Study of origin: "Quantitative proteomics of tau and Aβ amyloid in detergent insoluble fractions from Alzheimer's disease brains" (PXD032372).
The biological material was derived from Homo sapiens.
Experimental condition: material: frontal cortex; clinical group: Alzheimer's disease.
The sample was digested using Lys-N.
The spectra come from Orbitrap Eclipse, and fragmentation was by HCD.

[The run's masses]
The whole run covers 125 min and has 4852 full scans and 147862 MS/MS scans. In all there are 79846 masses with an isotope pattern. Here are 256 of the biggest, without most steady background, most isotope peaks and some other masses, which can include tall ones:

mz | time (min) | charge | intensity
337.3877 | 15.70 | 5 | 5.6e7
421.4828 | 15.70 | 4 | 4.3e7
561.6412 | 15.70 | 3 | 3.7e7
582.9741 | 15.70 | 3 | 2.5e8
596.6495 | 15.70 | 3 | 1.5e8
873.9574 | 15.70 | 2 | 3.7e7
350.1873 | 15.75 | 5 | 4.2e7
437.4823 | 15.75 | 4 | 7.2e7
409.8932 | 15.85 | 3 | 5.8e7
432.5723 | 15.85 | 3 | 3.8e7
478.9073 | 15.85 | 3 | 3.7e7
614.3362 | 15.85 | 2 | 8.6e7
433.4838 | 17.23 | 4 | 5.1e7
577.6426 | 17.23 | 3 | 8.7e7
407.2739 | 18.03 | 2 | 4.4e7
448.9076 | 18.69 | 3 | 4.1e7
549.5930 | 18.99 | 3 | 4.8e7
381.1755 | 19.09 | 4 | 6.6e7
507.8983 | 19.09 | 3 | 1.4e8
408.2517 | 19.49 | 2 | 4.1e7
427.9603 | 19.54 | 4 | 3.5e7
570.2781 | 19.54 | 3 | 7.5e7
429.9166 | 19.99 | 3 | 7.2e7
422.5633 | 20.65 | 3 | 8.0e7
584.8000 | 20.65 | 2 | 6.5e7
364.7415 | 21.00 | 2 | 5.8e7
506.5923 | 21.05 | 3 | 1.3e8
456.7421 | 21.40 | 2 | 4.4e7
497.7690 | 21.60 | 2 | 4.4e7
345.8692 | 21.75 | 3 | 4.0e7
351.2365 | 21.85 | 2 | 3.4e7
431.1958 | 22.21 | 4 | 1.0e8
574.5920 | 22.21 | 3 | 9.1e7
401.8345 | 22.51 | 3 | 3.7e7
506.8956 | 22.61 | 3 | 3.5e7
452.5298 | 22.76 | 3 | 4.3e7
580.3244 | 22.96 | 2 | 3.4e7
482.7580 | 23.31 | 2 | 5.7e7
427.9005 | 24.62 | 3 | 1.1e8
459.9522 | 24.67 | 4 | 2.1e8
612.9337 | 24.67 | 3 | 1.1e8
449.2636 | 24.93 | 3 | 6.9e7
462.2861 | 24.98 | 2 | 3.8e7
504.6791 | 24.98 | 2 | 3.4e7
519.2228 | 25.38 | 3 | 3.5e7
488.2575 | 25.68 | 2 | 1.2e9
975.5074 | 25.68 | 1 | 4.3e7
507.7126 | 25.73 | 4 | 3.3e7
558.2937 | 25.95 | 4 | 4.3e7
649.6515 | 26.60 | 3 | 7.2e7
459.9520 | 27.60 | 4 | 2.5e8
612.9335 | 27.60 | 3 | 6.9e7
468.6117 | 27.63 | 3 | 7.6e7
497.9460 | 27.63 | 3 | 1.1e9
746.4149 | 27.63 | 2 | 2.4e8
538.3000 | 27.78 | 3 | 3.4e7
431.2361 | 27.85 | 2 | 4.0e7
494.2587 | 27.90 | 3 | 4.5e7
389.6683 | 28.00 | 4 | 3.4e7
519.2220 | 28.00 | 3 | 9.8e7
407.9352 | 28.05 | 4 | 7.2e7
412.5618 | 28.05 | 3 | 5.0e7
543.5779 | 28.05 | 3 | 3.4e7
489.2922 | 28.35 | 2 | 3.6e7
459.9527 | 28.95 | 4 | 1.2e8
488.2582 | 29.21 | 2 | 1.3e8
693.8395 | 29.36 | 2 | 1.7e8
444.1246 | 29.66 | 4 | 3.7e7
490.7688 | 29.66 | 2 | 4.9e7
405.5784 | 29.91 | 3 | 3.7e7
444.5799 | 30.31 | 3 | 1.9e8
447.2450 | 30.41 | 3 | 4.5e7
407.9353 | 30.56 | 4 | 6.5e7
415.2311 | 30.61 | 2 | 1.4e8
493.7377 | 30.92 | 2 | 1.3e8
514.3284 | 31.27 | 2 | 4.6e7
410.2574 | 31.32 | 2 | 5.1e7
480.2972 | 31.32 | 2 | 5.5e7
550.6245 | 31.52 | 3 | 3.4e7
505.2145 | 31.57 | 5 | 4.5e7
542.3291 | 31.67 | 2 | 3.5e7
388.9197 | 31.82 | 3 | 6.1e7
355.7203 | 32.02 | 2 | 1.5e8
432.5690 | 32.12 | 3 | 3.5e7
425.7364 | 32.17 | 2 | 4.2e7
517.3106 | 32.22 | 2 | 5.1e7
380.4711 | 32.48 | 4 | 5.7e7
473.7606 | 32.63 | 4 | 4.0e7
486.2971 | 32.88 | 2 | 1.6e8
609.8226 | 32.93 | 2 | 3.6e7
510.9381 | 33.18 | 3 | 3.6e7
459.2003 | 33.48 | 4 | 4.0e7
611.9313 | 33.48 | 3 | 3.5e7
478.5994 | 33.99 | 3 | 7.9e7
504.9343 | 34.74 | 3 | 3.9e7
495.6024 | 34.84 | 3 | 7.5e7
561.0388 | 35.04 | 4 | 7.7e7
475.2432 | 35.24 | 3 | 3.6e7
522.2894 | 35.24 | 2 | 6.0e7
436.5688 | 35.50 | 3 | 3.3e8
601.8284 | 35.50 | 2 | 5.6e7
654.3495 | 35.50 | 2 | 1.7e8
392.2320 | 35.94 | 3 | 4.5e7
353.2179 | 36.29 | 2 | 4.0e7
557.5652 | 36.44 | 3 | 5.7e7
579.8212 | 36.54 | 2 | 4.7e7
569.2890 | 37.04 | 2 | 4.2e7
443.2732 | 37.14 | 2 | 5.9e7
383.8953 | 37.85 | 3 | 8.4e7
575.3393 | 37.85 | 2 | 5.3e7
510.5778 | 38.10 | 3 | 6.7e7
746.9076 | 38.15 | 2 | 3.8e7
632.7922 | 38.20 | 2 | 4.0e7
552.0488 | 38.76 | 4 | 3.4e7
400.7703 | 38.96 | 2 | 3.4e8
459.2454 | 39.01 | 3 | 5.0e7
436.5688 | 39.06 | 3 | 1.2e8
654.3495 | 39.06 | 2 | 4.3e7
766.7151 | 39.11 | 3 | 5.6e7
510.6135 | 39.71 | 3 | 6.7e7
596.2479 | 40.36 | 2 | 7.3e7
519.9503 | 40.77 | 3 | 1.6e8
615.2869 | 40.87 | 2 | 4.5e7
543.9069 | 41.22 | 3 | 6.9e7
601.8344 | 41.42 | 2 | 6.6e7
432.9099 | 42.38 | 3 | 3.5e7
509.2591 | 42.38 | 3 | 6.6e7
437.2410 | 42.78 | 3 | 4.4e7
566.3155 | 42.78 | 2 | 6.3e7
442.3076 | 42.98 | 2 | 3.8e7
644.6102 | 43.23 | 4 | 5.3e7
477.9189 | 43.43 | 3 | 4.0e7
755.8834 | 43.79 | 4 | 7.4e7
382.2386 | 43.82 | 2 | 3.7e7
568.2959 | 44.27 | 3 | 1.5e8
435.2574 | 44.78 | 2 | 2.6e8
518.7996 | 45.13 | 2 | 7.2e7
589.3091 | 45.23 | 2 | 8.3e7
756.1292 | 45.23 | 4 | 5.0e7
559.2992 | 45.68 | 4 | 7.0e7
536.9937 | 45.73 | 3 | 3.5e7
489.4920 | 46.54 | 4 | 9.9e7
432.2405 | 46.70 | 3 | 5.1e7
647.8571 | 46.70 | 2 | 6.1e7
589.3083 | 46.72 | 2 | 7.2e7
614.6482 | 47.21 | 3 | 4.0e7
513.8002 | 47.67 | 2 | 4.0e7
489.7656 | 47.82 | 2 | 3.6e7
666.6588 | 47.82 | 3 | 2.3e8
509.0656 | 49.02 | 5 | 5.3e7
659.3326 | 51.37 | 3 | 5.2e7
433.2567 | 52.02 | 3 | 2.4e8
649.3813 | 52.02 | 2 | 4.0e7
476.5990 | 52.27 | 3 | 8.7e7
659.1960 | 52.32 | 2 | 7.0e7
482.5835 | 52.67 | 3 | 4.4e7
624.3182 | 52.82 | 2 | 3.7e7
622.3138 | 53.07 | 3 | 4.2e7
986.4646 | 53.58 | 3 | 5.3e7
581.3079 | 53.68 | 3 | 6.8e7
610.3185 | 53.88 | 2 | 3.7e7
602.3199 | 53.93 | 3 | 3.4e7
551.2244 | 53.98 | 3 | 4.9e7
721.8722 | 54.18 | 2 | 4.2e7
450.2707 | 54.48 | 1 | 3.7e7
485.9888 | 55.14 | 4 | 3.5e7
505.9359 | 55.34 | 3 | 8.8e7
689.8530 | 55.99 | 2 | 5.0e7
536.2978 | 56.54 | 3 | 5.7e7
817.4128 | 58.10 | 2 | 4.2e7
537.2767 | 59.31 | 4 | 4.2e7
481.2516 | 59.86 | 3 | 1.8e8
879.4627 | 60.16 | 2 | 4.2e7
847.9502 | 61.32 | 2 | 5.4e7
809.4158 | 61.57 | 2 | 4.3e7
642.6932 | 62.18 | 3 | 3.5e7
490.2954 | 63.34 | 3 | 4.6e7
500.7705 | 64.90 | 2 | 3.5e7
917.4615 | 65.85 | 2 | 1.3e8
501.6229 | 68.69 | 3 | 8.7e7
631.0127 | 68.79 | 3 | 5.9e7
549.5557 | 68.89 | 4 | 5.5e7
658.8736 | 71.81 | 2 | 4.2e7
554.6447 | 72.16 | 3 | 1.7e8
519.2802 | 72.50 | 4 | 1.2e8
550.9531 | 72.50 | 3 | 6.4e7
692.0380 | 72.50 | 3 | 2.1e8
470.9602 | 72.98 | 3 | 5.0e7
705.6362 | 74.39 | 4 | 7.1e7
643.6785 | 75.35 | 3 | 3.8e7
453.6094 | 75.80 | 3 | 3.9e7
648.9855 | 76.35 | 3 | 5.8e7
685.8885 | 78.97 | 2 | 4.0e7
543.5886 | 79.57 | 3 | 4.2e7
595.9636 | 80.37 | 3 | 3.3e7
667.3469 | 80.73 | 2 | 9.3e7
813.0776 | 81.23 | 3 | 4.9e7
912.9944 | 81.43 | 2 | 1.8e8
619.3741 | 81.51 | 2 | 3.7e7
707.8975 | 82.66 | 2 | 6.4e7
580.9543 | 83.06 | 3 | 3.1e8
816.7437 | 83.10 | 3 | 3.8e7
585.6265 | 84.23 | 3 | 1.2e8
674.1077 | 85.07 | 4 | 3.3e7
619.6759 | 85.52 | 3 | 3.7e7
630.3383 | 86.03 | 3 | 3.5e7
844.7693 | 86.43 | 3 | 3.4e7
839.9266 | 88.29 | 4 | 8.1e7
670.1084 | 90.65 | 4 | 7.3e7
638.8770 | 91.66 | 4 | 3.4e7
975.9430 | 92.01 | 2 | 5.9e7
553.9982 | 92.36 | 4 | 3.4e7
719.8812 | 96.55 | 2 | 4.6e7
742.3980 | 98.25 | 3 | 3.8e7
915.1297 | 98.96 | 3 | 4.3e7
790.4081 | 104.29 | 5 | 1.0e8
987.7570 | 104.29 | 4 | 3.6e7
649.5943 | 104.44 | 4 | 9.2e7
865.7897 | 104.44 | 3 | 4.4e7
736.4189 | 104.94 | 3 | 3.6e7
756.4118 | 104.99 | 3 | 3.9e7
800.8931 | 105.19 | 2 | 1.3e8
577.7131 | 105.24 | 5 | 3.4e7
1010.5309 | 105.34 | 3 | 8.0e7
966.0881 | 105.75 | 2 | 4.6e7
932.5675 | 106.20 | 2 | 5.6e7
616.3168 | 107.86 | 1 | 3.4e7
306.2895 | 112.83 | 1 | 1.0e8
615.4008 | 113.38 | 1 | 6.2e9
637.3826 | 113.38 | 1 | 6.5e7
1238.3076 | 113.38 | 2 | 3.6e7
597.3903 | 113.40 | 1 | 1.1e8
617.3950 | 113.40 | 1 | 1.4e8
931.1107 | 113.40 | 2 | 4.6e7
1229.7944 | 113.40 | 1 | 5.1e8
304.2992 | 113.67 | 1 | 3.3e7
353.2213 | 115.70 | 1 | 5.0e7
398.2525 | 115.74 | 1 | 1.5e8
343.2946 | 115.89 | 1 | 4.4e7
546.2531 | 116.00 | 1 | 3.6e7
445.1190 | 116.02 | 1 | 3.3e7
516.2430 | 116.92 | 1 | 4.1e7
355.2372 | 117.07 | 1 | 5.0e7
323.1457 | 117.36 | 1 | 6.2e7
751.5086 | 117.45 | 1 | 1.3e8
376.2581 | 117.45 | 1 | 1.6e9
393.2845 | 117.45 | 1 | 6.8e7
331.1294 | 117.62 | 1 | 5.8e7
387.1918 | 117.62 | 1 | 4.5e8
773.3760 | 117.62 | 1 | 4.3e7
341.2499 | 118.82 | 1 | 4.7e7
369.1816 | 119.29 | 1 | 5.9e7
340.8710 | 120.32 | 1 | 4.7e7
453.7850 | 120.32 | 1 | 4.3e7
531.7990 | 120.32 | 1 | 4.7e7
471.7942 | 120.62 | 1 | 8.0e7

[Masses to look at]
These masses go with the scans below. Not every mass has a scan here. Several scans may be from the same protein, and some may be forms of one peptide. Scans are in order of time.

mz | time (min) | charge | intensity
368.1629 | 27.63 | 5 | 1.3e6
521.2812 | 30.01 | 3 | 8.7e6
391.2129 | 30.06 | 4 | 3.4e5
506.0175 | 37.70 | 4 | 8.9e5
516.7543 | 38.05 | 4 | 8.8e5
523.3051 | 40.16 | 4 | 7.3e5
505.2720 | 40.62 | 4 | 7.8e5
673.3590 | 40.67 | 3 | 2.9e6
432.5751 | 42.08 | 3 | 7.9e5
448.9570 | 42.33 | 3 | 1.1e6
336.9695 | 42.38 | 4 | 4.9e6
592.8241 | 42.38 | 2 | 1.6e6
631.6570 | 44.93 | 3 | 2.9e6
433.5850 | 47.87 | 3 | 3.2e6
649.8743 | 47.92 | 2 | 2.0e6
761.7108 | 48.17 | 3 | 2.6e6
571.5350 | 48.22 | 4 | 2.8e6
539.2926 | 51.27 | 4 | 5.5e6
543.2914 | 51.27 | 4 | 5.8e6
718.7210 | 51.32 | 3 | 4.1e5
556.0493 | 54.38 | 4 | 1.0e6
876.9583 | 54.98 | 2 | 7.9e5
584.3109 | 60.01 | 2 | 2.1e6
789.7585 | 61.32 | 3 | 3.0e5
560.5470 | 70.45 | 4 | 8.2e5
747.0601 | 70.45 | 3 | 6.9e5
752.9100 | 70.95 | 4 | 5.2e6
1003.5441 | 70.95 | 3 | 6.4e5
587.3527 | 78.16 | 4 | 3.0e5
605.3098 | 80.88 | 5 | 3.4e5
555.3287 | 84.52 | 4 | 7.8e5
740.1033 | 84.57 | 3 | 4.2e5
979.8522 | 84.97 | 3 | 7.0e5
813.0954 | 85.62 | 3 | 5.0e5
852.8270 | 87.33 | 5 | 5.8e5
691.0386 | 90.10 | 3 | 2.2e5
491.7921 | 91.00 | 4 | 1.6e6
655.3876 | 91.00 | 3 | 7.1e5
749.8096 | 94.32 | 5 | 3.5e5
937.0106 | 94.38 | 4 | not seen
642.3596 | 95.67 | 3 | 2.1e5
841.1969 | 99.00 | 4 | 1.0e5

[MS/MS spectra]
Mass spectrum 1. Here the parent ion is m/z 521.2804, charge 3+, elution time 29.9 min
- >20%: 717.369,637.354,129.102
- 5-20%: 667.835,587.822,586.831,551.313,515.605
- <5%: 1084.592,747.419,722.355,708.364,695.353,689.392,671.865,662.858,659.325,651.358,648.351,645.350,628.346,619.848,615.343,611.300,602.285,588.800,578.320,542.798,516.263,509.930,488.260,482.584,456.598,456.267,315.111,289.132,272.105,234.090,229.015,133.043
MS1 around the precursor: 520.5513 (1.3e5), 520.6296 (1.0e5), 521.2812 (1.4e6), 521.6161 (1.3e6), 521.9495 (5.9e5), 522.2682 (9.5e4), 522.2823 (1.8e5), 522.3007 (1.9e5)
Top candidate: KC(cam)TAPTRVTC(cam)RLV (near certain, 99%)
From: Ankyrin-2 (ANK2, Q01484)
Peak annotations:
- 648.35: y5
- 747.42: y6
- 551.31: y9²⁺
- 586.83: y10²⁺
- 637.35: y11²⁺
- 717.37: y12²⁺
- 289.13: b2
- 1084.59: y9-NH3
- 542.80: y9-NH3²⁺
- 578.32: y10-NH3²⁺
- 628.35: y11-H2O²⁺
- 708.36: y12-H2O²⁺
- 272.11: b2-NH3
- 515.61: parent-NH3³⁺
- 133.04: imm. C(cam)

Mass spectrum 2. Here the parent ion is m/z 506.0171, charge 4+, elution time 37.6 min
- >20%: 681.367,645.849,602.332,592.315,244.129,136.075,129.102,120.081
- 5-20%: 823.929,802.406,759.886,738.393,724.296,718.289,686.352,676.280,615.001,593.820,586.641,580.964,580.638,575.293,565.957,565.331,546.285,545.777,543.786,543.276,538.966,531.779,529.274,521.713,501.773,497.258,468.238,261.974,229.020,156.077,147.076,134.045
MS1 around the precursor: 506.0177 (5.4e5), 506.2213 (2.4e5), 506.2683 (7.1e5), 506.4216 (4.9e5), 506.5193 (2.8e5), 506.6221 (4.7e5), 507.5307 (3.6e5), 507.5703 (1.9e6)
Top candidate: KKSDSNASFLRAARAGNLD (very likely, 90%)
From: Ankyrin-2 (ANK2, Q01484)
Peak annotations:
- 134.05: y1
- 602.33: y11²⁺
- 645.85: y12²⁺
- 681.37: y13²⁺
- 738.39: y14²⁺
- 129.10: b2²⁺
- 546.29: b5
- 592.32: b17³⁺
- 593.82: y11-NH3²⁺
- 120.08: imm. F

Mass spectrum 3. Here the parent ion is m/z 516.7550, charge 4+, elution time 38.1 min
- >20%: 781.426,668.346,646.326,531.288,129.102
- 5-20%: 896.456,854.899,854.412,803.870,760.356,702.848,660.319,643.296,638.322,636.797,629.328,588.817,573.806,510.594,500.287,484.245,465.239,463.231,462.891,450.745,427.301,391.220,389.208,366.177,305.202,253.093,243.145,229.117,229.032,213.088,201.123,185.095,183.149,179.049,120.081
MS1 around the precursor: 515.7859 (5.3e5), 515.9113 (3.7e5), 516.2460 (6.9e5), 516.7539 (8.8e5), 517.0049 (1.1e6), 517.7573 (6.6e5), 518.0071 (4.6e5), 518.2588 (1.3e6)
Top candidate: KVETSDEEIHDLHQRID (near certain, 99%)
From: Epoxide hydrolase 1 (EPHX1, P07099)
Peak annotations:
- 531.29: y4
- 668.35: y5
- 781.43: y6
- 391.22: y6²⁺
- 896.46: y7
- 573.81: y9²⁺
- 638.32: y10²⁺
- 702.85: y11²⁺
- 760.36: y12²⁺
- 803.87: y13²⁺
- 854.41: y14²⁺
- 660.32: b6
- 229.12: y2-H2O
- 629.33: y10-H2O²⁺
- 643.30: b6-NH3
- 366.18: IHD internal

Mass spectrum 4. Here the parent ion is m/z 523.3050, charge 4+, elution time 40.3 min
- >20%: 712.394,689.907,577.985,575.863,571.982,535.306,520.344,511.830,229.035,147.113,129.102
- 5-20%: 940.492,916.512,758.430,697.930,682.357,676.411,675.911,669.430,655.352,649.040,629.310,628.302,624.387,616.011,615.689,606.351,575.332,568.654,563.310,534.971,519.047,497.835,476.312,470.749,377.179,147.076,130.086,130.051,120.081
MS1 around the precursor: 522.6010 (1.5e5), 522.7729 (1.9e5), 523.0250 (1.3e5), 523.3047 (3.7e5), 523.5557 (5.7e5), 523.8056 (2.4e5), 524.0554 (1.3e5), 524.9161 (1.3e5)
Top candidate: KRIRVGLQAQPMHSELVK (near certain, 99%)
From: Ankyrin-2 (ANK2, Q01484)
Peak annotations:
- 147.11: y1
- 575.33: y5
- 712.39: y6
- 940.49: y8
- 470.75: y8²⁺
- 476.31: b8²⁺
- 511.83: b9²⁺
- 575.86: b10²⁺
- 624.39: b11²⁺
- 689.91: b12²⁺
- 758.43: b13²⁺
- 534.97: b14³⁺
- 577.99: b15³⁺
- 129.10: y1-H2O
- 130.09: y1-NH3
- 682.36: y12-NH3²⁺
- 519.05: parent-NH3⁴⁺
- 535.31: b14³⁺ isotope

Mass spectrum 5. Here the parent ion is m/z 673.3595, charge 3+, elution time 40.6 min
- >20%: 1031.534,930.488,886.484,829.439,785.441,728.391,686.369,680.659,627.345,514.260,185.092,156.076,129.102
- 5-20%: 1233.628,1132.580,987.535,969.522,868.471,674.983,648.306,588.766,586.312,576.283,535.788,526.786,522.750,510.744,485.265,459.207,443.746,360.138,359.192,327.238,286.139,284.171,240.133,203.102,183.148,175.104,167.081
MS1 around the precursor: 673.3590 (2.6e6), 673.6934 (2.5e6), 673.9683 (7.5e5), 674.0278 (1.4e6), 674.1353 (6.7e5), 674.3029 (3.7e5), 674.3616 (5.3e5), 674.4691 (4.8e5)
Top candidate: KVVTEEVTTTTTTITEKH (near certain, 99%)
From: Ankyrin-2 (ANK2, Q01484)
Peak annotations:
- 156.08: y1
- 284.17: y2
- 514.26: y4
- 627.35: y5
- 728.39: y6
- 829.44: y7
- 930.49: y8
- 1031.53: y9
- 1132.58: y10
- 1233.63: y11
- 327.24: b3
- 686.37: b6
- 785.44: b7
- 886.48: b8
- 443.75: b8²⁺
- 987.54: b9
- 868.47: b8-H2O
- 969.52: b9-H2O
- 485.27: b9-H2O²⁺
- 535.79: b10-H2O²⁺
- 586.31: b11-H2O²⁺
- 185.09: TT-H2O internal
- 203.10: TT internal
- 359.19: TEK internal
- 360.14: TEE internal
- 459.21: VTEE internal

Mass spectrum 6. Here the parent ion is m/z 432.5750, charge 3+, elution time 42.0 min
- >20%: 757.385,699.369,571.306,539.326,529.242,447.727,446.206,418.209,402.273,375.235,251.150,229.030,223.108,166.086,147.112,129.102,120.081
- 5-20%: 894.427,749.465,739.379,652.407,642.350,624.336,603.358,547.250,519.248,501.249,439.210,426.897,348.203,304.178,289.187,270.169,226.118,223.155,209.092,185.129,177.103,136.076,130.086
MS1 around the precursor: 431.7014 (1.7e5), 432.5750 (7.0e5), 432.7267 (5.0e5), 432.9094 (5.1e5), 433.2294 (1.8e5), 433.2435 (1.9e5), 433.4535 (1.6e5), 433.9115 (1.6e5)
Top candidate: KN(-nh3)GYTPLHIAAK (likely, 75%)
From: Ankyrin-2 (ANK2, Q01484) (or a close relative), if the peptide is right
Peak annotations:
- 147.11: y1
- 289.19: y3
- 402.27: y4
- 539.33: y5
- 270.17: y5²⁺
- 652.41: y6
- 749.47: y7
- 375.24: y7²⁺
- 226.12: b2
- 446.21: b4
- 547.25: b5
- 757.39: b7
- 447.73: b8²⁺
- 129.10: y1-H2O
- 130.09: y1-NH3
- 209.09: b2-NH3
- 529.24: b5-H2O
- 739.38: b7-H2O
- 439.21: b8-NH3²⁺
- 418.21: a4
- 426.90: parent-NH3³⁺
- 185.13: IA internal
- 223.16: LH-CO internal
- 251.15: LH internal
- 348.20: PLH internal
- 603.36: PLHIAA internal
- 136.08: imm. Y

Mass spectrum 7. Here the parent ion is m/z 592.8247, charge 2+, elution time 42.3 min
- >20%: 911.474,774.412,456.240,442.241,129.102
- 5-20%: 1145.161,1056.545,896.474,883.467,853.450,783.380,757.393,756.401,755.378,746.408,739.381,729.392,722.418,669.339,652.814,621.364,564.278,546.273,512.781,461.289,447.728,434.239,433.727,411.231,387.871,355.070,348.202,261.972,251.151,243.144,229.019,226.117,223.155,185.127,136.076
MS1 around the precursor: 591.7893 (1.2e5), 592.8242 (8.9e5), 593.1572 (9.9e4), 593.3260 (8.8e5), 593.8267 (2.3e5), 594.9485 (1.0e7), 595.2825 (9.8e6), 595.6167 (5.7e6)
Top candidate: KNGYTPLHIAA (near certain, 99%)
From: Ankyrin-2 (ANK2, Q01484) (or a close relative)
Peak annotations:
- 411.23: y4
- 621.36: y6
- 722.42: y7
- 1056.55: y10
- 243.14: b2
- 564.28: b5
- 774.41: b7
- 911.47: b8
- 456.24: b8²⁺
- 512.78: b9²⁺
- 434.24: y8-H2O²⁺
- 226.12: b2-NH3
- 756.40: b7-H2O
- 757.39: b7-NH3
- 447.73: b8-NH3²⁺
- 185.13: IA internal
- 223.16: LH-CO internal
- 251.15: LH internal
- 348.20: PLH internal
- 461.29: PLHI internal
- 136.08: imm. Y

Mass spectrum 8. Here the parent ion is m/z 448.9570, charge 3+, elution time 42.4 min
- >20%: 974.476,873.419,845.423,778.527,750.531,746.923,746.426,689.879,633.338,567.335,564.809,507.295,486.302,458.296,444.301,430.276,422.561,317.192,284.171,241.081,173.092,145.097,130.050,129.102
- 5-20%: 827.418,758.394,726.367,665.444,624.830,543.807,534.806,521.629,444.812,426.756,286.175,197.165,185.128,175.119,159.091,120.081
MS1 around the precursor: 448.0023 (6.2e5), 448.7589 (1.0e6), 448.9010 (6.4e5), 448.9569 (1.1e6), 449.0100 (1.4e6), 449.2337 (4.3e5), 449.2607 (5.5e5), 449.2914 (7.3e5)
Top candidate: KVRLPALHIAAR (very likely, 90%)
From: Ankyrin-2 (ANK2, Q01484) (or a close relative)
Peak annotations:
- 175.12: y1
- 317.19: y3
- 430.28: y4
- 567.34: y5
- 284.17: y5²⁺
- 665.44: b6
- 778.53: b7
- 458.30: b8²⁺
- 750.53: a7

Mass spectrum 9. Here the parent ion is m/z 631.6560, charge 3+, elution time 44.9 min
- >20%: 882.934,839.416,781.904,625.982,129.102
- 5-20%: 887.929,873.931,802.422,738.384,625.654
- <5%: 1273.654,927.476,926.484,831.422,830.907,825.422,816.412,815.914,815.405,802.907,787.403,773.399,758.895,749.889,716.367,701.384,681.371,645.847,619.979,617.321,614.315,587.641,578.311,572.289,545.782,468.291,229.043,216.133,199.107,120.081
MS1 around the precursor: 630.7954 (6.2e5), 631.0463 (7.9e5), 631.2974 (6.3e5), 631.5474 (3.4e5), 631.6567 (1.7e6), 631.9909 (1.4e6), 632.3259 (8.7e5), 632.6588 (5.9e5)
Top candidate: KSDSNASFLRAARAGNLD (very likely, 90%)
From: Ankyrin-2 (ANK2, Q01484)
Peak annotations:
- 716.37: y7
- 787.40: y8
- 645.85: y12²⁺
- 681.37: y13²⁺
- 781.90: y15²⁺
- 839.42: y16²⁺
- 882.93: y17²⁺
- 216.13: b2
- 738.38: b14²⁺
- 926.48: y9-NH3
- 1273.65: y12-NH3
- 830.91: y16-NH3²⁺
- 873.93: y17-H2O²⁺
- 199.11: b2-NH3
- 815.41: b16-NH3²⁺
- 625.65: parent-H2O³⁺
- 625.98: parent-NH3³⁺
- 120.08: imm. F
- 815.91: b16-NH3²⁺ isotope
- 816.41: b16-NH3²⁺ 2nd isotope

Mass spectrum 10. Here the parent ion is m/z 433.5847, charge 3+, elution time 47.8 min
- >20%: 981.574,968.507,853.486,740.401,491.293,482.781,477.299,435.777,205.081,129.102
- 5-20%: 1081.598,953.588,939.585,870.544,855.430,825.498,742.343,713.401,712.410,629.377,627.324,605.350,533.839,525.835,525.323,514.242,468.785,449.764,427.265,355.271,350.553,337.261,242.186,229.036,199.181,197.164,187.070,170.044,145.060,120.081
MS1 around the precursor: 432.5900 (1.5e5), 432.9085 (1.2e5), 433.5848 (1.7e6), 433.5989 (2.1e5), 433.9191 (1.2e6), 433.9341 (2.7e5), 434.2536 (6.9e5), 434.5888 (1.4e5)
Top candidate: KLLLDRGGQIDA (near certain, 99%)
From: Ankyrin-2 (ANK2, Q01484)
Peak annotations:
- 205.08: y2
- 242.19: b2
- 355.27: b3
- 427.27: b8²⁺
- 981.57: b9
- 491.29: b9²⁺
- 605.35: b11²⁺
- 187.07: y2-H2O
- 337.26: b3-H2O
- 482.78: b9-NH3²⁺
- 953.59: a9

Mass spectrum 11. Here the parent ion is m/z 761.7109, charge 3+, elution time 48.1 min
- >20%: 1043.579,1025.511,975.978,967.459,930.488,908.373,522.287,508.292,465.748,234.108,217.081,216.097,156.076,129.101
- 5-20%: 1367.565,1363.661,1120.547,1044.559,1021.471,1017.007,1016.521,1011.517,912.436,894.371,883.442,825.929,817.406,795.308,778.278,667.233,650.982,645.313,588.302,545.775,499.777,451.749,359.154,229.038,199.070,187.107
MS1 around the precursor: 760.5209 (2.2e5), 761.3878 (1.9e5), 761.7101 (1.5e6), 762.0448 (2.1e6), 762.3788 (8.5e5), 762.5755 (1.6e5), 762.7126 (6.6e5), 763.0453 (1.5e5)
Top candidate: KDDTKSAALLLQNDHNADVQS (very likely, 90%)
From: Ankyrin-2 (ANK2, Q01484)
Peak annotations:
- 234.11: y2
- 359.15: b3
- 588.30: b5
- 817.41: b8
- 930.49: b9
- 465.75: b9²⁺
- 1043.58: b10
- 522.29: b10²⁺
- 825.93: b15²⁺
- 975.98: b18²⁺
- 1025.51: b19²⁺
- 216.10: y2-H2O
- 217.08: y2-NH3
- 967.46: b18-NH3²⁺
- 1016.52: b19-H2O²⁺
- 1017.01: b19-NH3²⁺

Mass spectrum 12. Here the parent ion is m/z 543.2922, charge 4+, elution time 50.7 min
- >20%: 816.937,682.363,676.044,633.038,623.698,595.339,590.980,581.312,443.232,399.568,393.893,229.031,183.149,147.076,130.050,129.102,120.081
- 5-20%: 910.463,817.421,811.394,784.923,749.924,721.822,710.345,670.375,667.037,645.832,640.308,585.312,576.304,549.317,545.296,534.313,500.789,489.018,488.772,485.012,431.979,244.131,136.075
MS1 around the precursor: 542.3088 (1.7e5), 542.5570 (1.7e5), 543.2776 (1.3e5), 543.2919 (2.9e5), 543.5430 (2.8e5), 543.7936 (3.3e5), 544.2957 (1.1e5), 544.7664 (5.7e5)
Top candidate: KC(cam)RSAGIKVIM(ox)VTGDHPITA (very likely, 90%)
From: Sodium/potassium-transporting ATPase subunit alpha-1 (ATP1A1, P05023) (or a close relative)
Peak annotations:
- 710.35: y7
- 811.39: y8
- 910.46: y9
- 500.79: b9²⁺
- 816.94: b15²⁺

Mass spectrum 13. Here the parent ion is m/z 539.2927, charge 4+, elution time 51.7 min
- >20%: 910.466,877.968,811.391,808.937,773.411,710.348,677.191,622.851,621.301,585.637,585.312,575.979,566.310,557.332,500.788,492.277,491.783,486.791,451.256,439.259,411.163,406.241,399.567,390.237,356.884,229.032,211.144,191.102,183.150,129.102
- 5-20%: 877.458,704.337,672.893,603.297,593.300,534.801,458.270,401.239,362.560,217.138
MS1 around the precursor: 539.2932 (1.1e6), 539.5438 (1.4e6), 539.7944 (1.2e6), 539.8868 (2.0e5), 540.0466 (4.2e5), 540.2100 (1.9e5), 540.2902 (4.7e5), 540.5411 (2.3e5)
Compared with scan 12, this peptide measures about 16.00 Da lighter. Shared peaks include scan 12's b9²⁺, y7, y8 and y9. Shifted by that mass, divided by the ion's charge: scan 12's b15²⁺ to 808.94.
Top candidate: KC(cam)RSAGIKVIMVTGDHPITA (near certain, 99%)
From: Sodium/potassium-transporting ATPase subunit alpha-1 (ATP1A1, P05023) (or a close relative)
Peak annotations:
- 191.10: y2
- 401.24: y4
- 710.35: y7
- 811.39: y8
- 910.47: y9
- 603.30: b5
- 773.41: b7
- 451.26: b8²⁺
- 500.79: b9²⁺
- 557.33: b10²⁺
- 622.85: b11²⁺
- 808.94: b15²⁺
- 877.46: b16²⁺
- 585.31: b16³⁺
- 491.78: b9-H2O²⁺
- 492.28: b9-NH3²⁺
- 183.15: PI-CO internal
- 211.14: PI internal
- 411.16: TGDH internal
- 877.97: b16²⁺ isotope

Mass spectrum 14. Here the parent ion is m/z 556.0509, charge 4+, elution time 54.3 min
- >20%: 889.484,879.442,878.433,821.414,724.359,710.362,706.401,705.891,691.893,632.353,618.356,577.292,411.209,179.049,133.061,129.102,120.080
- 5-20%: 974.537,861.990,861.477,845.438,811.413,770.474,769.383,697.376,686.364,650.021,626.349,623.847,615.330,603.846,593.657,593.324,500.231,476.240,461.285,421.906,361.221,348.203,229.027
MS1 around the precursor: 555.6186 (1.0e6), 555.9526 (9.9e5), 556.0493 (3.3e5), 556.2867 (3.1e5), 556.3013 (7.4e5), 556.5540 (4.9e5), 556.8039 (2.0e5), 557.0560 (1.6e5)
Top candidate: KRANPNARALNGFTPLHIAC(cam) (very likely, 90%)
From: Ankyrin-2 (ANK2, Q01484)
Peak annotations:
- 179.05: y1
- 500.23: y4
- 710.36: y6
- 811.41: y7
- 603.85: b11²⁺
- 632.35: b12²⁺
- 421.91: b12³⁺
- 705.89: b13²⁺
- 861.48: b16²⁺
- 623.85: b12-NH3²⁺
- 697.38: b13-NH3²⁺
- 348.20: PLH internal
- 461.29: PLHI internal
- 120.08: imm. F
Likely interfering peptide: KC(cam)VINATGPFTDSVR [z=3] - y3 361.22, y5 577.29, b5 615.33, b6 686.36, y6 724.36, y7 821.41, y8 878.43

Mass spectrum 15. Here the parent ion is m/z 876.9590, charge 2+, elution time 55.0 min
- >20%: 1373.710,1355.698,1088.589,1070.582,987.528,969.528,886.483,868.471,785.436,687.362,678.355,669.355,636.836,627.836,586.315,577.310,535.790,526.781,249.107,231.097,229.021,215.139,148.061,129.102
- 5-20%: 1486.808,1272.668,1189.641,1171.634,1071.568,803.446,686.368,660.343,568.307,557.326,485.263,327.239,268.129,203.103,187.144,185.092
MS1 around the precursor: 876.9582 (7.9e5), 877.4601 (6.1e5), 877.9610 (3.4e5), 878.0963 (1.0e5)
Relative to scan 5, this peptide measures about 265.15 Da lighter. Recurring here: that scan's b3, b6, b7, b8 and b9. Shifted by that mass: that scan's y4 to 249.11 (y2 here).
Top candidate: KVVTEEVTTTTTTITE (near certain, 99%)
From: Ankyrin-2 (ANK2, Q01484)
Peak annotations:
- 148.06: y1
- 249.11: y2
- 327.24: b3
- 557.33: b5
- 686.37: b6
- 785.44: b7
- 886.48: b8
- 987.53: b9
- 1088.59: b10
- 1189.64: b11
- 803.45: b15²⁺
- 231.10: y2-H2O
- 669.36: b6-NH3
- 868.47: b8-H2O
- 969.53: b9-H2O
- 485.26: b9-H2O²⁺
- 1070.58: b10-H2O
- 1071.57: b10-NH3
- 535.79: b10-H2O²⁺
- 1171.63: b11-H2O
- 586.32: b11-H2O²⁺
- 1272.67: b12-H2O
- 636.84: b12-H2O²⁺
- 1373.71: b13-H2O
- 687.36: b13-H2O²⁺
- 1486.81: b14-H2O
- 185.09: TT-H2O internal
- 187.14: TI-CO internal
- 203.10: TT internal
- 215.14: TI internal

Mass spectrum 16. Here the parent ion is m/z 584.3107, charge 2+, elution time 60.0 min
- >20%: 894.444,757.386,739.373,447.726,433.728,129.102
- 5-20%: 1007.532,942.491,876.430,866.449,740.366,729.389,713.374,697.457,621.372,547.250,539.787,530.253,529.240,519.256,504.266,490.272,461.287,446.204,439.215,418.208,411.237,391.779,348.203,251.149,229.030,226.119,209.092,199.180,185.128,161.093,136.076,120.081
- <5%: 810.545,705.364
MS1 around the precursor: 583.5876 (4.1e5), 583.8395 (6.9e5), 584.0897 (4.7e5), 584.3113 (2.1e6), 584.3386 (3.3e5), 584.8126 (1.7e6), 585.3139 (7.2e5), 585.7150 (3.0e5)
Against scan 7, the neutral mass is about 17.03 Da lighter. Recurring here: that scan's y4 and y6. Shifted by that mass, divided by the ion's charge: scan 7's b2 to 226.12, b5 to 547.25, b7 to 757.39, b8 to 894.44, b8²⁺ to 447.73.
Top candidate: KN(-nh3)GYTPLHIAA (likely, 75%)
From: Ankyrin-2 (ANK2, Q01484) (or a close relative), if the peptide is right
Peak annotations:
- 161.09: y2
- 411.24: y4
- 621.37: y6
- 226.12: b2
- 446.20: b4
- 547.25: b5
- 757.39: b7
- 894.44: b8
- 447.73: b8²⁺
- 1007.53: b9
- 504.27: b9²⁺
- 539.79: b10²⁺
- 209.09: b2-NH3
- 529.24: b5-H2O
- 739.37: b7-H2O
- 740.37: b7-NH3
- 876.43: b8-H2O
- 439.22: b8-NH3²⁺
- 418.21: a4
- 519.26: a5
- 729.39: a7
- 866.45: a8
- 185.13: IA internal
- 251.15: LH internal
- 348.20: PLH internal
- 461.29: PLHI internal
- 136.08: imm. Y

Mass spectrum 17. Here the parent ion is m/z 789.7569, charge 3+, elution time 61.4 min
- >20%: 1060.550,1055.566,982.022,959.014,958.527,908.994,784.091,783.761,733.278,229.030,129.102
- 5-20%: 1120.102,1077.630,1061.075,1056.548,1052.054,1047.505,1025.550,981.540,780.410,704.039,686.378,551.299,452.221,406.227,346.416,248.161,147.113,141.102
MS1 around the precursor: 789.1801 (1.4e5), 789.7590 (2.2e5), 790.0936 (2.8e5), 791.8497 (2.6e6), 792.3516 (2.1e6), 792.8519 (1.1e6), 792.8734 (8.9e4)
Top candidate: KEGHVGLVQELLGRGSSVDSATK (very likely, 90%)
From: Ankyrin-2 (ANK2, Q01484)
Peak annotations:
- 147.11: y1
- 248.16: y2
- 406.23: y4
- 908.99: y18²⁺
- 958.53: y19²⁺
- 1055.57: y21²⁺
- 1120.10: y22²⁺
- 452.22: b4
- 551.30: b5
- 981.54: b19²⁺
- 1060.55: b21²⁺
- 129.10: y1-H2O
- 1047.51: y11-NH3
- 1052.05: b21-NH3²⁺
- 783.76: parent-H2O³⁺
- 784.09: parent-NH3³⁺

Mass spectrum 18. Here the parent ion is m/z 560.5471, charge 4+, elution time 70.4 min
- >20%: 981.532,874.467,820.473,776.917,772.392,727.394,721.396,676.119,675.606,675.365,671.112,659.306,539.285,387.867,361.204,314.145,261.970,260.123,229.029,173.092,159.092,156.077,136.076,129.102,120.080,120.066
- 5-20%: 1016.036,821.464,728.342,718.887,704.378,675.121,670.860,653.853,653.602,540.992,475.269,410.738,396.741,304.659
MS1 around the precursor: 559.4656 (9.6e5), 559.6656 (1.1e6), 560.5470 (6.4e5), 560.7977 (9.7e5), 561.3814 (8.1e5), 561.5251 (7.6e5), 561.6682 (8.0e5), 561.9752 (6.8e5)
Top candidate: KEGHVGLVQELLGRGSSVDSAT (very likely, 90%)
From: Ankyrin-2 (ANK2, Q01484)
Peak annotations:
- 120.07: y1
- 304.66: b6²⁺
- 721.40: b7
- 361.20: b7²⁺
- 820.47: b8
- 410.74: b8²⁺
- 539.29: b10²⁺
- 874.47: b17²⁺
- 981.53: b19²⁺
- 173.09: y2-H2O
- 260.12: y3-H2O
- 704.38: b7-NH3
- 1016.04: b20-H2O²⁺

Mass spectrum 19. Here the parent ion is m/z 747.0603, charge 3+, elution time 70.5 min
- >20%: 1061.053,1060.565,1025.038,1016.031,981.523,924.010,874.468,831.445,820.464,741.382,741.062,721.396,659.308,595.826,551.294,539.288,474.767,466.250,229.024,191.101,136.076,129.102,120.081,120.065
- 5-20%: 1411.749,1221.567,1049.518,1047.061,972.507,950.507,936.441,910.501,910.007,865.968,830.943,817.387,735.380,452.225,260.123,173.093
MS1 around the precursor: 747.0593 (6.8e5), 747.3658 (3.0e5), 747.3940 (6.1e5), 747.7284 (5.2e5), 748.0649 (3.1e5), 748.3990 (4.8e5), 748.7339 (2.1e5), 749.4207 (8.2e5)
Same neutral mass as scan 18, at another charge and at about the same time. Recurring here: scan 18's b7, b8, b10²⁺, b17²⁺, b19²⁺ and y1.
Top candidate: KEGHVGLVQELLGRGSSVDSAT (near certain, 99%)
From: Ankyrin-2 (ANK2, Q01484)
Peak annotations:
- 120.07: y1
- 191.10: y2
- 936.44: y10
- 1049.52: y11
- 452.23: b4
- 551.29: b5
- 721.40: b7
- 820.46: b8
- 474.77: b9²⁺
- 539.29: b10²⁺
- 595.83: b11²⁺
- 874.47: b17²⁺
- 924.01: b18²⁺
- 981.52: b19²⁺
- 1025.04: b20²⁺
- 1060.57: b21²⁺
- 173.09: y2-H2O
- 260.12: y3-H2O
- 466.25: b9-NH3²⁺
- 865.97: b17-NH3²⁺
- 972.51: b19-H2O²⁺
- 1016.03: b20-H2O²⁺
- 741.06: parent-H2O³⁺
- 741.38: parent-NH3³⁺

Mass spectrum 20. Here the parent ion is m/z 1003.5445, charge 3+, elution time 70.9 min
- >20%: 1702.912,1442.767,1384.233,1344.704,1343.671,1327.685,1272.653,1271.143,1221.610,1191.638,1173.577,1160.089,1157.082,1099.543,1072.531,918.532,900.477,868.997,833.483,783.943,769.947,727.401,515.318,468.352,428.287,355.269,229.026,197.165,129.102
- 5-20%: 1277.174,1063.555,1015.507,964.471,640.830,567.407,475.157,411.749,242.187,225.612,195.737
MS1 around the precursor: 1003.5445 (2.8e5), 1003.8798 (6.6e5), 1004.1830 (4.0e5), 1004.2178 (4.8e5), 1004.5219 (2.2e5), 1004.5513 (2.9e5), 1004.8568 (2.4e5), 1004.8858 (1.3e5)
Top candidate: KLIIVEGC(cam)QRQGAIVAVTGDGVNDSPALK (near certain, 99%)
From: Sodium/potassium-transporting ATPase subunit alpha-1 (ATP1A1, P05023) (or a close relative)
Peak annotations:
- 428.29: y4
- 515.32: y5
- 900.48: y9
- 1015.51: y10
- 1072.53: y11
- 1173.58: y12
- 1272.65: y13
- 1343.67: y14
- 1442.77: y15
- 1157.08: y23²⁺
- 1221.61: y24²⁺
- 1271.14: y25²⁺
- 1327.69: y26²⁺
- 1384.23: y27²⁺
- 242.19: b2
- 355.27: b3
- 468.35: b4
- 727.40: b13²⁺
- 783.94: b14²⁺
- 833.48: b15²⁺
- 869.00: b16²⁺
- 918.53: b17²⁺
- 129.10: y1-H2O

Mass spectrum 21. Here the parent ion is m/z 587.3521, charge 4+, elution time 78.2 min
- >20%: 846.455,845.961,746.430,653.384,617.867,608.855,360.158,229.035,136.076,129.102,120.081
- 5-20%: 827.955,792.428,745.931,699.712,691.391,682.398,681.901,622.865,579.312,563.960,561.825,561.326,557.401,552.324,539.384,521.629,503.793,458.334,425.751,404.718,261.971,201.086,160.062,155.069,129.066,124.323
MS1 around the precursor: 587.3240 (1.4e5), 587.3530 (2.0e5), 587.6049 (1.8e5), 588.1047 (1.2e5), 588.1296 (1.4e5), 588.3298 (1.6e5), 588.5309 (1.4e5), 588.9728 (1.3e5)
Top candidate: KKGNTALHIASLAGQAEVVKVLV (very likely, 90%)
From: Ankyrin-2 (ANK2, Q01484) (or a close relative)
Peak annotations:
- 458.33: y4
- 557.40: y5
- 129.10: b2²⁺
- 425.75: b8²⁺
- 561.33: b11²⁺
- 617.87: b12²⁺
- 653.38: b13²⁺
- 681.90: b14²⁺
- 745.93: b15²⁺
- 845.96: b17²⁺
- 552.32: b11-H2O²⁺
- 608.86: b12-H2O²⁺
- 129.07: AG internal
- 201.09: AE internal
- 561.83: b11²⁺ isotope
- 682.40: b14²⁺ isotope
- 746.43: b15²⁺ isotope

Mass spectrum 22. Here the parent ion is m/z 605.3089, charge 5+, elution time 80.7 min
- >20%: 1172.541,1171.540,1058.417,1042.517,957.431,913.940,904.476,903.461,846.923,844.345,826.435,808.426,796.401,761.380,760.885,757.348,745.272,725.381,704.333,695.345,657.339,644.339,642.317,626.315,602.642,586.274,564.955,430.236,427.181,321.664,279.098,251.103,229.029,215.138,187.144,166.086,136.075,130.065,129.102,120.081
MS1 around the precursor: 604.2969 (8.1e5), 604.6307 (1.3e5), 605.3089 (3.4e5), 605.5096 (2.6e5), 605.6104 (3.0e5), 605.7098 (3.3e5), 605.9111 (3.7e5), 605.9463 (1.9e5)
Top candidate: KAPVDDVTLDYLTALHVAAHC(cam)GHYRVT (very likely, 90%)
From: Ankyrin-2 (ANK2, Q01484)
Peak annotations:
- 1171.54: y10
- 586.27: y10²⁺
- 704.33: y12²⁺
- 760.89: y13²⁺
- 796.40: y14²⁺
- 846.92: y15²⁺
- 564.96: y15³⁺
- 903.46: y16²⁺
- 602.64: y16³⁺
- 1042.52: y18²⁺
- 695.35: y18³⁺
- 626.32: b6
- 725.38: b7
- 826.44: b8
- 808.43: b15²⁺
- 657.34: y5-H2O
- 187.14: TL-CO internal
- 215.14: TL internal
- 251.10: DY-CO internal
- 279.10: DY internal
- 427.18: PVDD internal
- 136.08: imm. Y
- 1172.54: y10 isotope

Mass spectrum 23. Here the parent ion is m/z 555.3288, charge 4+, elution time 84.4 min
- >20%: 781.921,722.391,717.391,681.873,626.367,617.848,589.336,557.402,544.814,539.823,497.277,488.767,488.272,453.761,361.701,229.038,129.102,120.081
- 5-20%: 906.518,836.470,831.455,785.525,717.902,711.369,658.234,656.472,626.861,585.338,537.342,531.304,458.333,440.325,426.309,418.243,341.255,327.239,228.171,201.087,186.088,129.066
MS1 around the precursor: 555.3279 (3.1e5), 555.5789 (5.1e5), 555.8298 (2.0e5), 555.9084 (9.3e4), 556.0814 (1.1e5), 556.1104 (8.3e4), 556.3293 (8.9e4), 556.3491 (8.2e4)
Against scan 21, the neutral mass is about 128.09 Da lighter. Recurring here: scan 21's y4 and y5. Moved by the same mass, divided by the ion's charge: that scan's b8²⁺ to 361.70 (b7²⁺ here), b11²⁺ to 497.28 (b10²⁺ here), b13²⁺ to 589.34 (b12²⁺ here), b14²⁺ to 617.85 (b13²⁺ here), b15²⁺ to 681.87 (b14²⁺ here).
Top candidate: KGNTALHIASLAGQAEVVKVLV (near certain, 99%)
From: Ankyrin-2 (ANK2, Q01484) (or a close relative)
Peak annotations:
- 458.33: y4
- 557.40: y5
- 656.47: y6
- 785.53: y7
- 585.34: b6
- 722.39: b7
- 361.70: b7²⁺
- 418.24: b8²⁺
- 906.52: b9
- 453.76: b9²⁺
- 497.28: b10²⁺
- 589.34: b12²⁺
- 617.85: b13²⁺
- 681.87: b14²⁺
- 717.39: b15²⁺
- 781.92: b16²⁺
- 831.46: b17²⁺
- 440.33: y4-H2O
- 488.27: b10-H2O²⁺
- 488.77: b10-NH3²⁺
- 544.81: b11-H2O²⁺
- 129.07: AG internal
- 186.09: GQ internal
- 201.09: AE internal
- 228.17: VK internal
- 327.24: VVK internal
- 341.26: KVL internal
- 426.31: VVKV internal

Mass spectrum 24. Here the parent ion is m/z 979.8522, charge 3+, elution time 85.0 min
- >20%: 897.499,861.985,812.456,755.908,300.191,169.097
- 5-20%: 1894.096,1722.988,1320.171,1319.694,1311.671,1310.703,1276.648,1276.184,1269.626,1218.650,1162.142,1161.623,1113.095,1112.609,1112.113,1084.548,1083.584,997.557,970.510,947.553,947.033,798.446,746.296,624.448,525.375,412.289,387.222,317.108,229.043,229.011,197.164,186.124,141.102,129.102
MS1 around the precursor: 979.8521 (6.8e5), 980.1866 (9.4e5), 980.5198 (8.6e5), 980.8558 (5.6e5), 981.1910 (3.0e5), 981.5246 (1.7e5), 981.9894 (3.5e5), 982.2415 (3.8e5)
Top candidate: K(cam)LIIVEGC(cam)QRQGAIVAVTGDGVNDSPAL (toss-up, 45%) or (cam)-KLIIVEGC(cam)QRQGAIVAVTGDGVNDSPAL (toss-up, 40%)
From: Sodium/potassium-transporting ATPase subunit alpha-1 (ATP1A1, P05023) (or a close relative)
Peak annotations under the best match:
- 300.19: y3
- 387.22: y4
- 1320.17: y26²⁺
- 412.29: b3
- 525.38: b4
- 624.45: b5
- 755.91: b13²⁺
- 812.46: b14²⁺
- 1722.99: b15
- 861.99: b15²⁺
- 897.50: b16²⁺
- 947.03: b17²⁺
- 997.56: b18²⁺
- 1083.58: b20²⁺
- 1112.11: b21²⁺
- 1161.62: b22²⁺
- 1218.65: b23²⁺
- 1276.18: b24²⁺
- 1319.69: b25²⁺
- 1311.67: y26-NH3²⁺
- 141.10: b2-H2O²⁺
- 1310.70: b25-H2O²⁺
- 169.10: PA internal
- 317.11: NDS internal
- 1112.61: b21²⁺ isotope

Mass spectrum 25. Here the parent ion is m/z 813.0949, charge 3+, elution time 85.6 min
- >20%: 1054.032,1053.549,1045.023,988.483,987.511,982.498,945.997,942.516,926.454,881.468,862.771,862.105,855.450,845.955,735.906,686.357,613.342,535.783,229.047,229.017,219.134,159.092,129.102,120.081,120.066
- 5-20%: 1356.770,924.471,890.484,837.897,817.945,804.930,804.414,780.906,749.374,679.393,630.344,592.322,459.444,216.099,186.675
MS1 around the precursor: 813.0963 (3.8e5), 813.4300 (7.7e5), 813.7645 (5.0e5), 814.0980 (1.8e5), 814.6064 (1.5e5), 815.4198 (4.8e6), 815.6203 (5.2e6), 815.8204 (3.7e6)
Top candidate: KKNQMQIASTLLNYGAETNIVT (near certain, 99%)
From: Ankyrin-2 (ANK2, Q01484)
Peak annotations:
- 120.07: y1
- 219.13: y2
- 804.41: y8
- 129.10: b2²⁺
- 630.34: b5
- 942.52: b8
- 1356.77: b12
- 735.91: b13²⁺
- 845.96: b15²⁺
- 881.47: b16²⁺
- 946.00: b17²⁺
- 1053.55: b19²⁺
- 613.34: b11-H2O²⁺
- 987.51: b18-H2O²⁺
- 1045.02: b19-NH3²⁺
- 216.10: TN internal

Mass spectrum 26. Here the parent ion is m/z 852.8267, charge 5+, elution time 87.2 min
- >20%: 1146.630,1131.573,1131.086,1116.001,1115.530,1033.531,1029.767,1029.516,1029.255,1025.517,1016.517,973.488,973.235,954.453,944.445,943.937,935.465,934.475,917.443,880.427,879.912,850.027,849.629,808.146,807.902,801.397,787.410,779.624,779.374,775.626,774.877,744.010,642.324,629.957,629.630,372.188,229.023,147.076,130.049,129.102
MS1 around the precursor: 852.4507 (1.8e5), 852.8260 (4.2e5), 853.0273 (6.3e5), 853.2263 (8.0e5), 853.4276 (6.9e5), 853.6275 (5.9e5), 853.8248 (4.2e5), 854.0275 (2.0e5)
Top candidate: KAC(cam)VVHGSDLKDMTSEQLDDILKYHTEIVFARTSPQQ (very likely, 90%)
From: Sodium/potassium-transporting ATPase subunit alpha-1 (ATP1A1, P05023)
Peak annotations:
- 147.08: y1
- 372.19: y3
- 787.41: y7
- 934.48: y8
- 1033.53: y9
- 1146.63: y10
- 1131.09: y19²⁺
- 954.45: b9
- 879.91: b16²⁺
- 943.94: b17²⁺
- 629.63: b17³⁺
- 744.01: b20³⁺
- 130.05: y1-NH3
- 917.44: y8-NH3
- 1016.52: y9-NH3
- 944.45: b17²⁺ isotope

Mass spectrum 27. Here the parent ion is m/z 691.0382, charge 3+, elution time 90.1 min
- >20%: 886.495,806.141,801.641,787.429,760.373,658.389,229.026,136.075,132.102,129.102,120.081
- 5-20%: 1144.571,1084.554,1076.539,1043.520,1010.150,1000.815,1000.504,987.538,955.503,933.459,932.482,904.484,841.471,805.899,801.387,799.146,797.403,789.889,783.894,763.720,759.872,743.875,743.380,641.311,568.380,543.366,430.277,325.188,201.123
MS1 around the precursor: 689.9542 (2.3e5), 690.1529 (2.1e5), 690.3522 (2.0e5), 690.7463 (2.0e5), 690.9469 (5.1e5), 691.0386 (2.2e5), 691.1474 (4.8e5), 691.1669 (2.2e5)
Top candidate: KGVGIISEGNETVEDIAARL (near certain, 99%)
From: Sodium/potassium-transporting ATPase subunit alpha-1 (ATP1A1, P05023) (or a close relative)
Peak annotations:
- 132.10: y1
- 430.28: y4
- 543.37: y5
- 658.39: y6
- 787.43: y7
- 886.50: y8
- 987.54: y9
- 568.38: b6
- 841.47: b9
- 955.50: b10
- 1084.55: b11
- 325.19: b4-NH3

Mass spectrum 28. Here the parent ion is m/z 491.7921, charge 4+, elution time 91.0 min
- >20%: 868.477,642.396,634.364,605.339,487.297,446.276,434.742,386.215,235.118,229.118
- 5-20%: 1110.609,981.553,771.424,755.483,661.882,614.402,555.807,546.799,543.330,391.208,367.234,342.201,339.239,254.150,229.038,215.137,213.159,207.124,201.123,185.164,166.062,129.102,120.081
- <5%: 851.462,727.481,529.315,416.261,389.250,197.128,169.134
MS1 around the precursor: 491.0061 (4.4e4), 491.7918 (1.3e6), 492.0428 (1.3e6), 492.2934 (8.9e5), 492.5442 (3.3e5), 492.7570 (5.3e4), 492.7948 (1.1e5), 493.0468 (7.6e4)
Top candidate: KFLGPVIVEIPHFAALRG (near certain, 99%)
From: Ankyrin-2 (ANK2, Q01484)
Peak annotations:
- 416.26: y4
- 487.30: y5
- 634.36: y6
- 771.42: y7
- 386.22: y7²⁺
- 868.48: y8
- 434.74: y8²⁺
- 981.55: y9
- 1110.61: y10
- 555.81: y10²⁺
- 605.34: y11²⁺
- 661.88: y12²⁺
- 389.25: b3
- 446.28: b4
- 543.33: b5
- 642.40: b6
- 755.48: b7
- 546.80: y10-H2O²⁺
- 614.40: a6
- 727.48: a7
- 169.13: PV-CO internal
- 185.16: VI-CO internal
- 197.13: PV internal
- 201.12: VE-CO internal
- 207.12: PH-CO internal
- 213.16: VI internal
- 229.12: VE internal
- 235.12: PH internal
- 254.15: GPV internal
- 342.20: IVE internal
- 367.23: LGPV internal
- 120.08: imm. F

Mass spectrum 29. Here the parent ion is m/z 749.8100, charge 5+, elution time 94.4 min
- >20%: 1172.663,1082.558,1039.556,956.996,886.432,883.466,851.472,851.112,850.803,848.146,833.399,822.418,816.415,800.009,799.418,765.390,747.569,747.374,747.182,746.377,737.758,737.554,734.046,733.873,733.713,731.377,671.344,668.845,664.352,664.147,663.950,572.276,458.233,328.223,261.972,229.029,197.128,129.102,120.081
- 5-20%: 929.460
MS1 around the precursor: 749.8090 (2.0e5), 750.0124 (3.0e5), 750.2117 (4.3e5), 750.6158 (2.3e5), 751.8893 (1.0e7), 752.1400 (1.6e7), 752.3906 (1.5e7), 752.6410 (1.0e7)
Top candidate: KAIAKGVGIISEGNETVEDIAARLNIPVSQVNPRDA (toss-up, 60%)
From: Sodium/potassium-transporting ATPase subunit alpha-1 (ATP1A1, P05023) (or a close relative), if the peptide is right
Peak annotations:
- 458.23: y4
- 572.28: y5
- 671.34: y6
- 799.42: y7
- 886.43: y8
- 1082.56: y10
- 1039.56: y19²⁺
- 850.80: b25³⁺

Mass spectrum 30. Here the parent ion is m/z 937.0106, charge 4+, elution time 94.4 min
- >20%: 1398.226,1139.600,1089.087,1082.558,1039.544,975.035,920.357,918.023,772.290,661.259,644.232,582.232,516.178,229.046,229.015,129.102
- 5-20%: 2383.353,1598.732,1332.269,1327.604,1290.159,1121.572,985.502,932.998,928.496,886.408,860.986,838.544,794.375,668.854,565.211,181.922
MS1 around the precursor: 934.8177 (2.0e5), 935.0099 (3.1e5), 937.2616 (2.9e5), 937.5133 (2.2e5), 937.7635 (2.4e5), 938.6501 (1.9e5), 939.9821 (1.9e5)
Top candidate: KAIAKGVGIISEGNETVEDIAARLNIPVSQVNPRDA (toss-up, 60%)
From: Sodium/potassium-transporting ATPase subunit alpha-1 (ATP1A1, P05023) (or a close relative), if the peptide is right
Peak annotations:
- 985.50: y9
- 1082.56: y10
- 860.99: y16²⁺
- 975.04: y18²⁺
- 1039.54: y19²⁺
- 1089.09: y20²⁺
- 1139.60: y21²⁺
- 838.54: b9

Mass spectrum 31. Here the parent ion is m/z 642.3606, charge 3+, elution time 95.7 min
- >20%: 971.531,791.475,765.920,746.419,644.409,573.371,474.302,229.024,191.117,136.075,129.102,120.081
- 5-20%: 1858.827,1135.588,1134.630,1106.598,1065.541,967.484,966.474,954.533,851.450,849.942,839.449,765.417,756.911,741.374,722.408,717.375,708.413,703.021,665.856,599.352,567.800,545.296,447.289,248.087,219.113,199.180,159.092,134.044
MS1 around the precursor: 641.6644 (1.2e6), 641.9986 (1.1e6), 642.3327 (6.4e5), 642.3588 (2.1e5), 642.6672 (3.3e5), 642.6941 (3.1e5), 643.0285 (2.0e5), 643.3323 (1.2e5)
Top candidate: IITRDFPQYFAVVSRI (near certain, 99%)
From: Ankyrin-2 (ANK2, Q01484)
Peak annotations:
- 474.30: y4
- 573.37: y5
- 644.41: y6
- 791.48: y7
- 954.53: y8
- 599.35: b5
- 746.42: b6
- 971.53: b8
- 567.80: b9²⁺
- 717.38: b12-H2O²⁺
- 199.18: a2
- 191.12: FA-CO internal
- 219.11: FA internal
- 120.08: imm. F
- 136.08: imm. Y

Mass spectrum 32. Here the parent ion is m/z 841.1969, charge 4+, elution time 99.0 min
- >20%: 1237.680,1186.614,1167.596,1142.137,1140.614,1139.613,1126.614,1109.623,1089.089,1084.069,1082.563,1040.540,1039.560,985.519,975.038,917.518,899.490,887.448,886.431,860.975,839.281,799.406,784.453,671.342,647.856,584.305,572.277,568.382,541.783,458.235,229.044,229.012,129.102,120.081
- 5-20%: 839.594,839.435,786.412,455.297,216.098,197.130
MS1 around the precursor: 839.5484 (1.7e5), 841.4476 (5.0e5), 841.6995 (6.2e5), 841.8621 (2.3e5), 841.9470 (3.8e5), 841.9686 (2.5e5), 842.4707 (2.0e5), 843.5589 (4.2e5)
Top candidate: KGVGIISEGNETVEDIAARLNIPVSQVNPRDA (near certain, 99%)
From: Sodium/potassium-transporting ATPase subunit alpha-1 (ATP1A1, P05023) (or a close relative)
Peak annotations:
- 458.24: y4
- 572.28: y5
- 671.34: y6
- 799.41: y7
- 886.43: y8
- 985.52: y9
- 1082.56: y10
- 541.78: y10²⁺
- 860.98: y16²⁺
- 917.52: y17²⁺
- 975.04: y18²⁺
- 1039.56: y19²⁺
- 1089.09: y20²⁺
- 1139.61: y21²⁺
- 455.30: b5
- 568.38: b6
- 784.45: b8
- 1084.07: b21²⁺
- 1140.61: b22²⁺
- 1167.60: b12-H2O
- 584.31: b12-H2O²⁺
- 197.13: PV internal
- 216.10: SQ internal

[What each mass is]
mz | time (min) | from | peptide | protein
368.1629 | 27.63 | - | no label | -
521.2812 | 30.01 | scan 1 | KC(cam)TAPTRVTC(cam)RLV | ANK2
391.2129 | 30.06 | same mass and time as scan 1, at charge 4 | KC(cam)TAPTRVTC(cam)RLV | ANK2
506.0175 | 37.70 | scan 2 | KKSDSNASFLRAARAGNLD | ANK2
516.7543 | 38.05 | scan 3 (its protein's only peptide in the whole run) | KVETSDEEIHDLHQRID | EPHX1 (rests on one peptide)
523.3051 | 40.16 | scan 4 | KRIRVGLQAQPMHSELVK | ANK2
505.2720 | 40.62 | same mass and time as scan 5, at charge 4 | KVVTEEVTTTTTTITEKH | ANK2
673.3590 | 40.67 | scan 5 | KVVTEEVTTTTTTITEKH | ANK2
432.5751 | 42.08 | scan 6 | KN(-nh3)GYTPLHIAAK (uncertain) | ANK2 (or a close relative), if the peptide is right
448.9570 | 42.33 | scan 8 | KVRLPALHIAAR | ANK2 (or a close relative)
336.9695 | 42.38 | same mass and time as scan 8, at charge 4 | KVRLPALHIAAR | ANK2 (or a close relative)
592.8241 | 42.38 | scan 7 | KNGYTPLHIAA | ANK2 (or a close relative)
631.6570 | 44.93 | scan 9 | KSDSNASFLRAARAGNLD | ANK2
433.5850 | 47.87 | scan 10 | KLLLDRGGQIDA | ANK2
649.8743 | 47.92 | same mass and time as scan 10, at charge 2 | KLLLDRGGQIDA | ANK2
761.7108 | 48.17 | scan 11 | KDDTKSAALLLQNDHNADVQS | ANK2
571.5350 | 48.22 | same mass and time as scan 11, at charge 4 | KDDTKSAALLLQNDHNADVQS | ANK2
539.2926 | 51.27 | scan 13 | KC(cam)RSAGIKVIMVTGDHPITA | ATP1A1 (or a close relative)
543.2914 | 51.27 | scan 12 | KC(cam)RSAGIKVIM(ox)VTGDHPITA | ATP1A1 (or a close relative)
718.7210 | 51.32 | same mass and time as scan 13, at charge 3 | KC(cam)RSAGIKVIMVTGDHPITA | ATP1A1 (or a close relative)
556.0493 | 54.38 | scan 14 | KRANPNARALNGFTPLHIAC(cam) | ANK2
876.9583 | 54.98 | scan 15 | KVVTEEVTTTTTTITE | ANK2
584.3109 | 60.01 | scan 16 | KN(-nh3)GYTPLHIAA (uncertain) | ANK2 (or a close relative), if the peptide is right
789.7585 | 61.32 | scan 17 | KEGHVGLVQELLGRGSSVDSATK | ANK2
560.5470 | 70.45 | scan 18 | KEGHVGLVQELLGRGSSVDSAT | ANK2
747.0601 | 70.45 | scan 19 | KEGHVGLVQELLGRGSSVDSAT | ANK2
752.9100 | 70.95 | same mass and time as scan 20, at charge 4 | KLIIVEGC(cam)QRQGAIVAVTGDGVNDSPALK | ATP1A1 (or a close relative)
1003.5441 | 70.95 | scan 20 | KLIIVEGC(cam)QRQGAIVAVTGDGVNDSPALK | ATP1A1 (or a close relative)
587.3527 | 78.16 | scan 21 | KKGNTALHIASLAGQAEVVKVLV | ANK2 (or a close relative)
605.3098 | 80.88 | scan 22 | KAPVDDVTLDYLTALHVAAHC(cam)GHYRVT | ANK2
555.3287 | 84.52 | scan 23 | KGNTALHIASLAGQAEVVKVLV | ANK2 (or a close relative)
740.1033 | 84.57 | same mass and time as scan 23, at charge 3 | KGNTALHIASLAGQAEVVKVLV | ANK2 (or a close relative)
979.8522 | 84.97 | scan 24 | K(cam)LIIVEGC(cam)QRQGAIVAVTGDGVNDSPAL (site uncertain) | ATP1A1 (or a close relative)
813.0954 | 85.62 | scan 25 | KKNQMQIASTLLNYGAETNIVT | ANK2
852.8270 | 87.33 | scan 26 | KAC(cam)VVHGSDLKDMTSEQLDDILKYHTEIVFARTSPQQ | ATP1A1
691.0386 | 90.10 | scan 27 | KGVGIISEGNETVEDIAARL | ATP1A1 (or a close relative)
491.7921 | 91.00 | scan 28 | KFLGPVIVEIPHFAALRG | ANK2
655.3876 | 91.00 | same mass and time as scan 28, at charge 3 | KFLGPVIVEIPHFAALRG | ANK2
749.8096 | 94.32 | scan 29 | KAIAKGVGIISEGNETVEDIAARLNIPVSQVNPRDA (uncertain) | ATP1A1 (or a close relative), if the peptide is right
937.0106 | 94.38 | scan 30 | KAIAKGVGIISEGNETVEDIAARLNIPVSQVNPRDA (uncertain) | ATP1A1 (or a close relative), if the peptide is right
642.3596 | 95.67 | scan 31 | IITRDFPQYFAVVSRI | ANK2
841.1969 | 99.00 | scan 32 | KGVGIISEGNETVEDIAARLNIPVSQVNPRDA | ATP1A1 (or a close relative)

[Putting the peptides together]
- Scans 1, 2, 4, 5, 7, 8, 9, 10, 11, 14, 15, 17, 18, 19, 21, 22, 23, 25, 28 and 31: 19 peptides of Ankyrin-2 (ANK2, Q01484). These scans cover residues 27-45, 73-117, 190-222, 283-294, 355-381, 387-406, 627-659, 814-831, 997-1009, 1072-1089, 1142-1157 and 1190-1207 of its 3957 residues. 4 of the peptides could also come from a close relative. Scans 6 and 16 may belong here too.
- Scans 12, 13, 20, 24, 26, 27 and 32: 6 peptides of Sodium/potassium-transporting ATPase subunit alpha-1 (ATP1A1, P05023). These scans cover residues 605-624 and 629-726 of its 1023 residues. 5 of the peptides could also come from a close relative. Scans 29 and 30 may belong here too.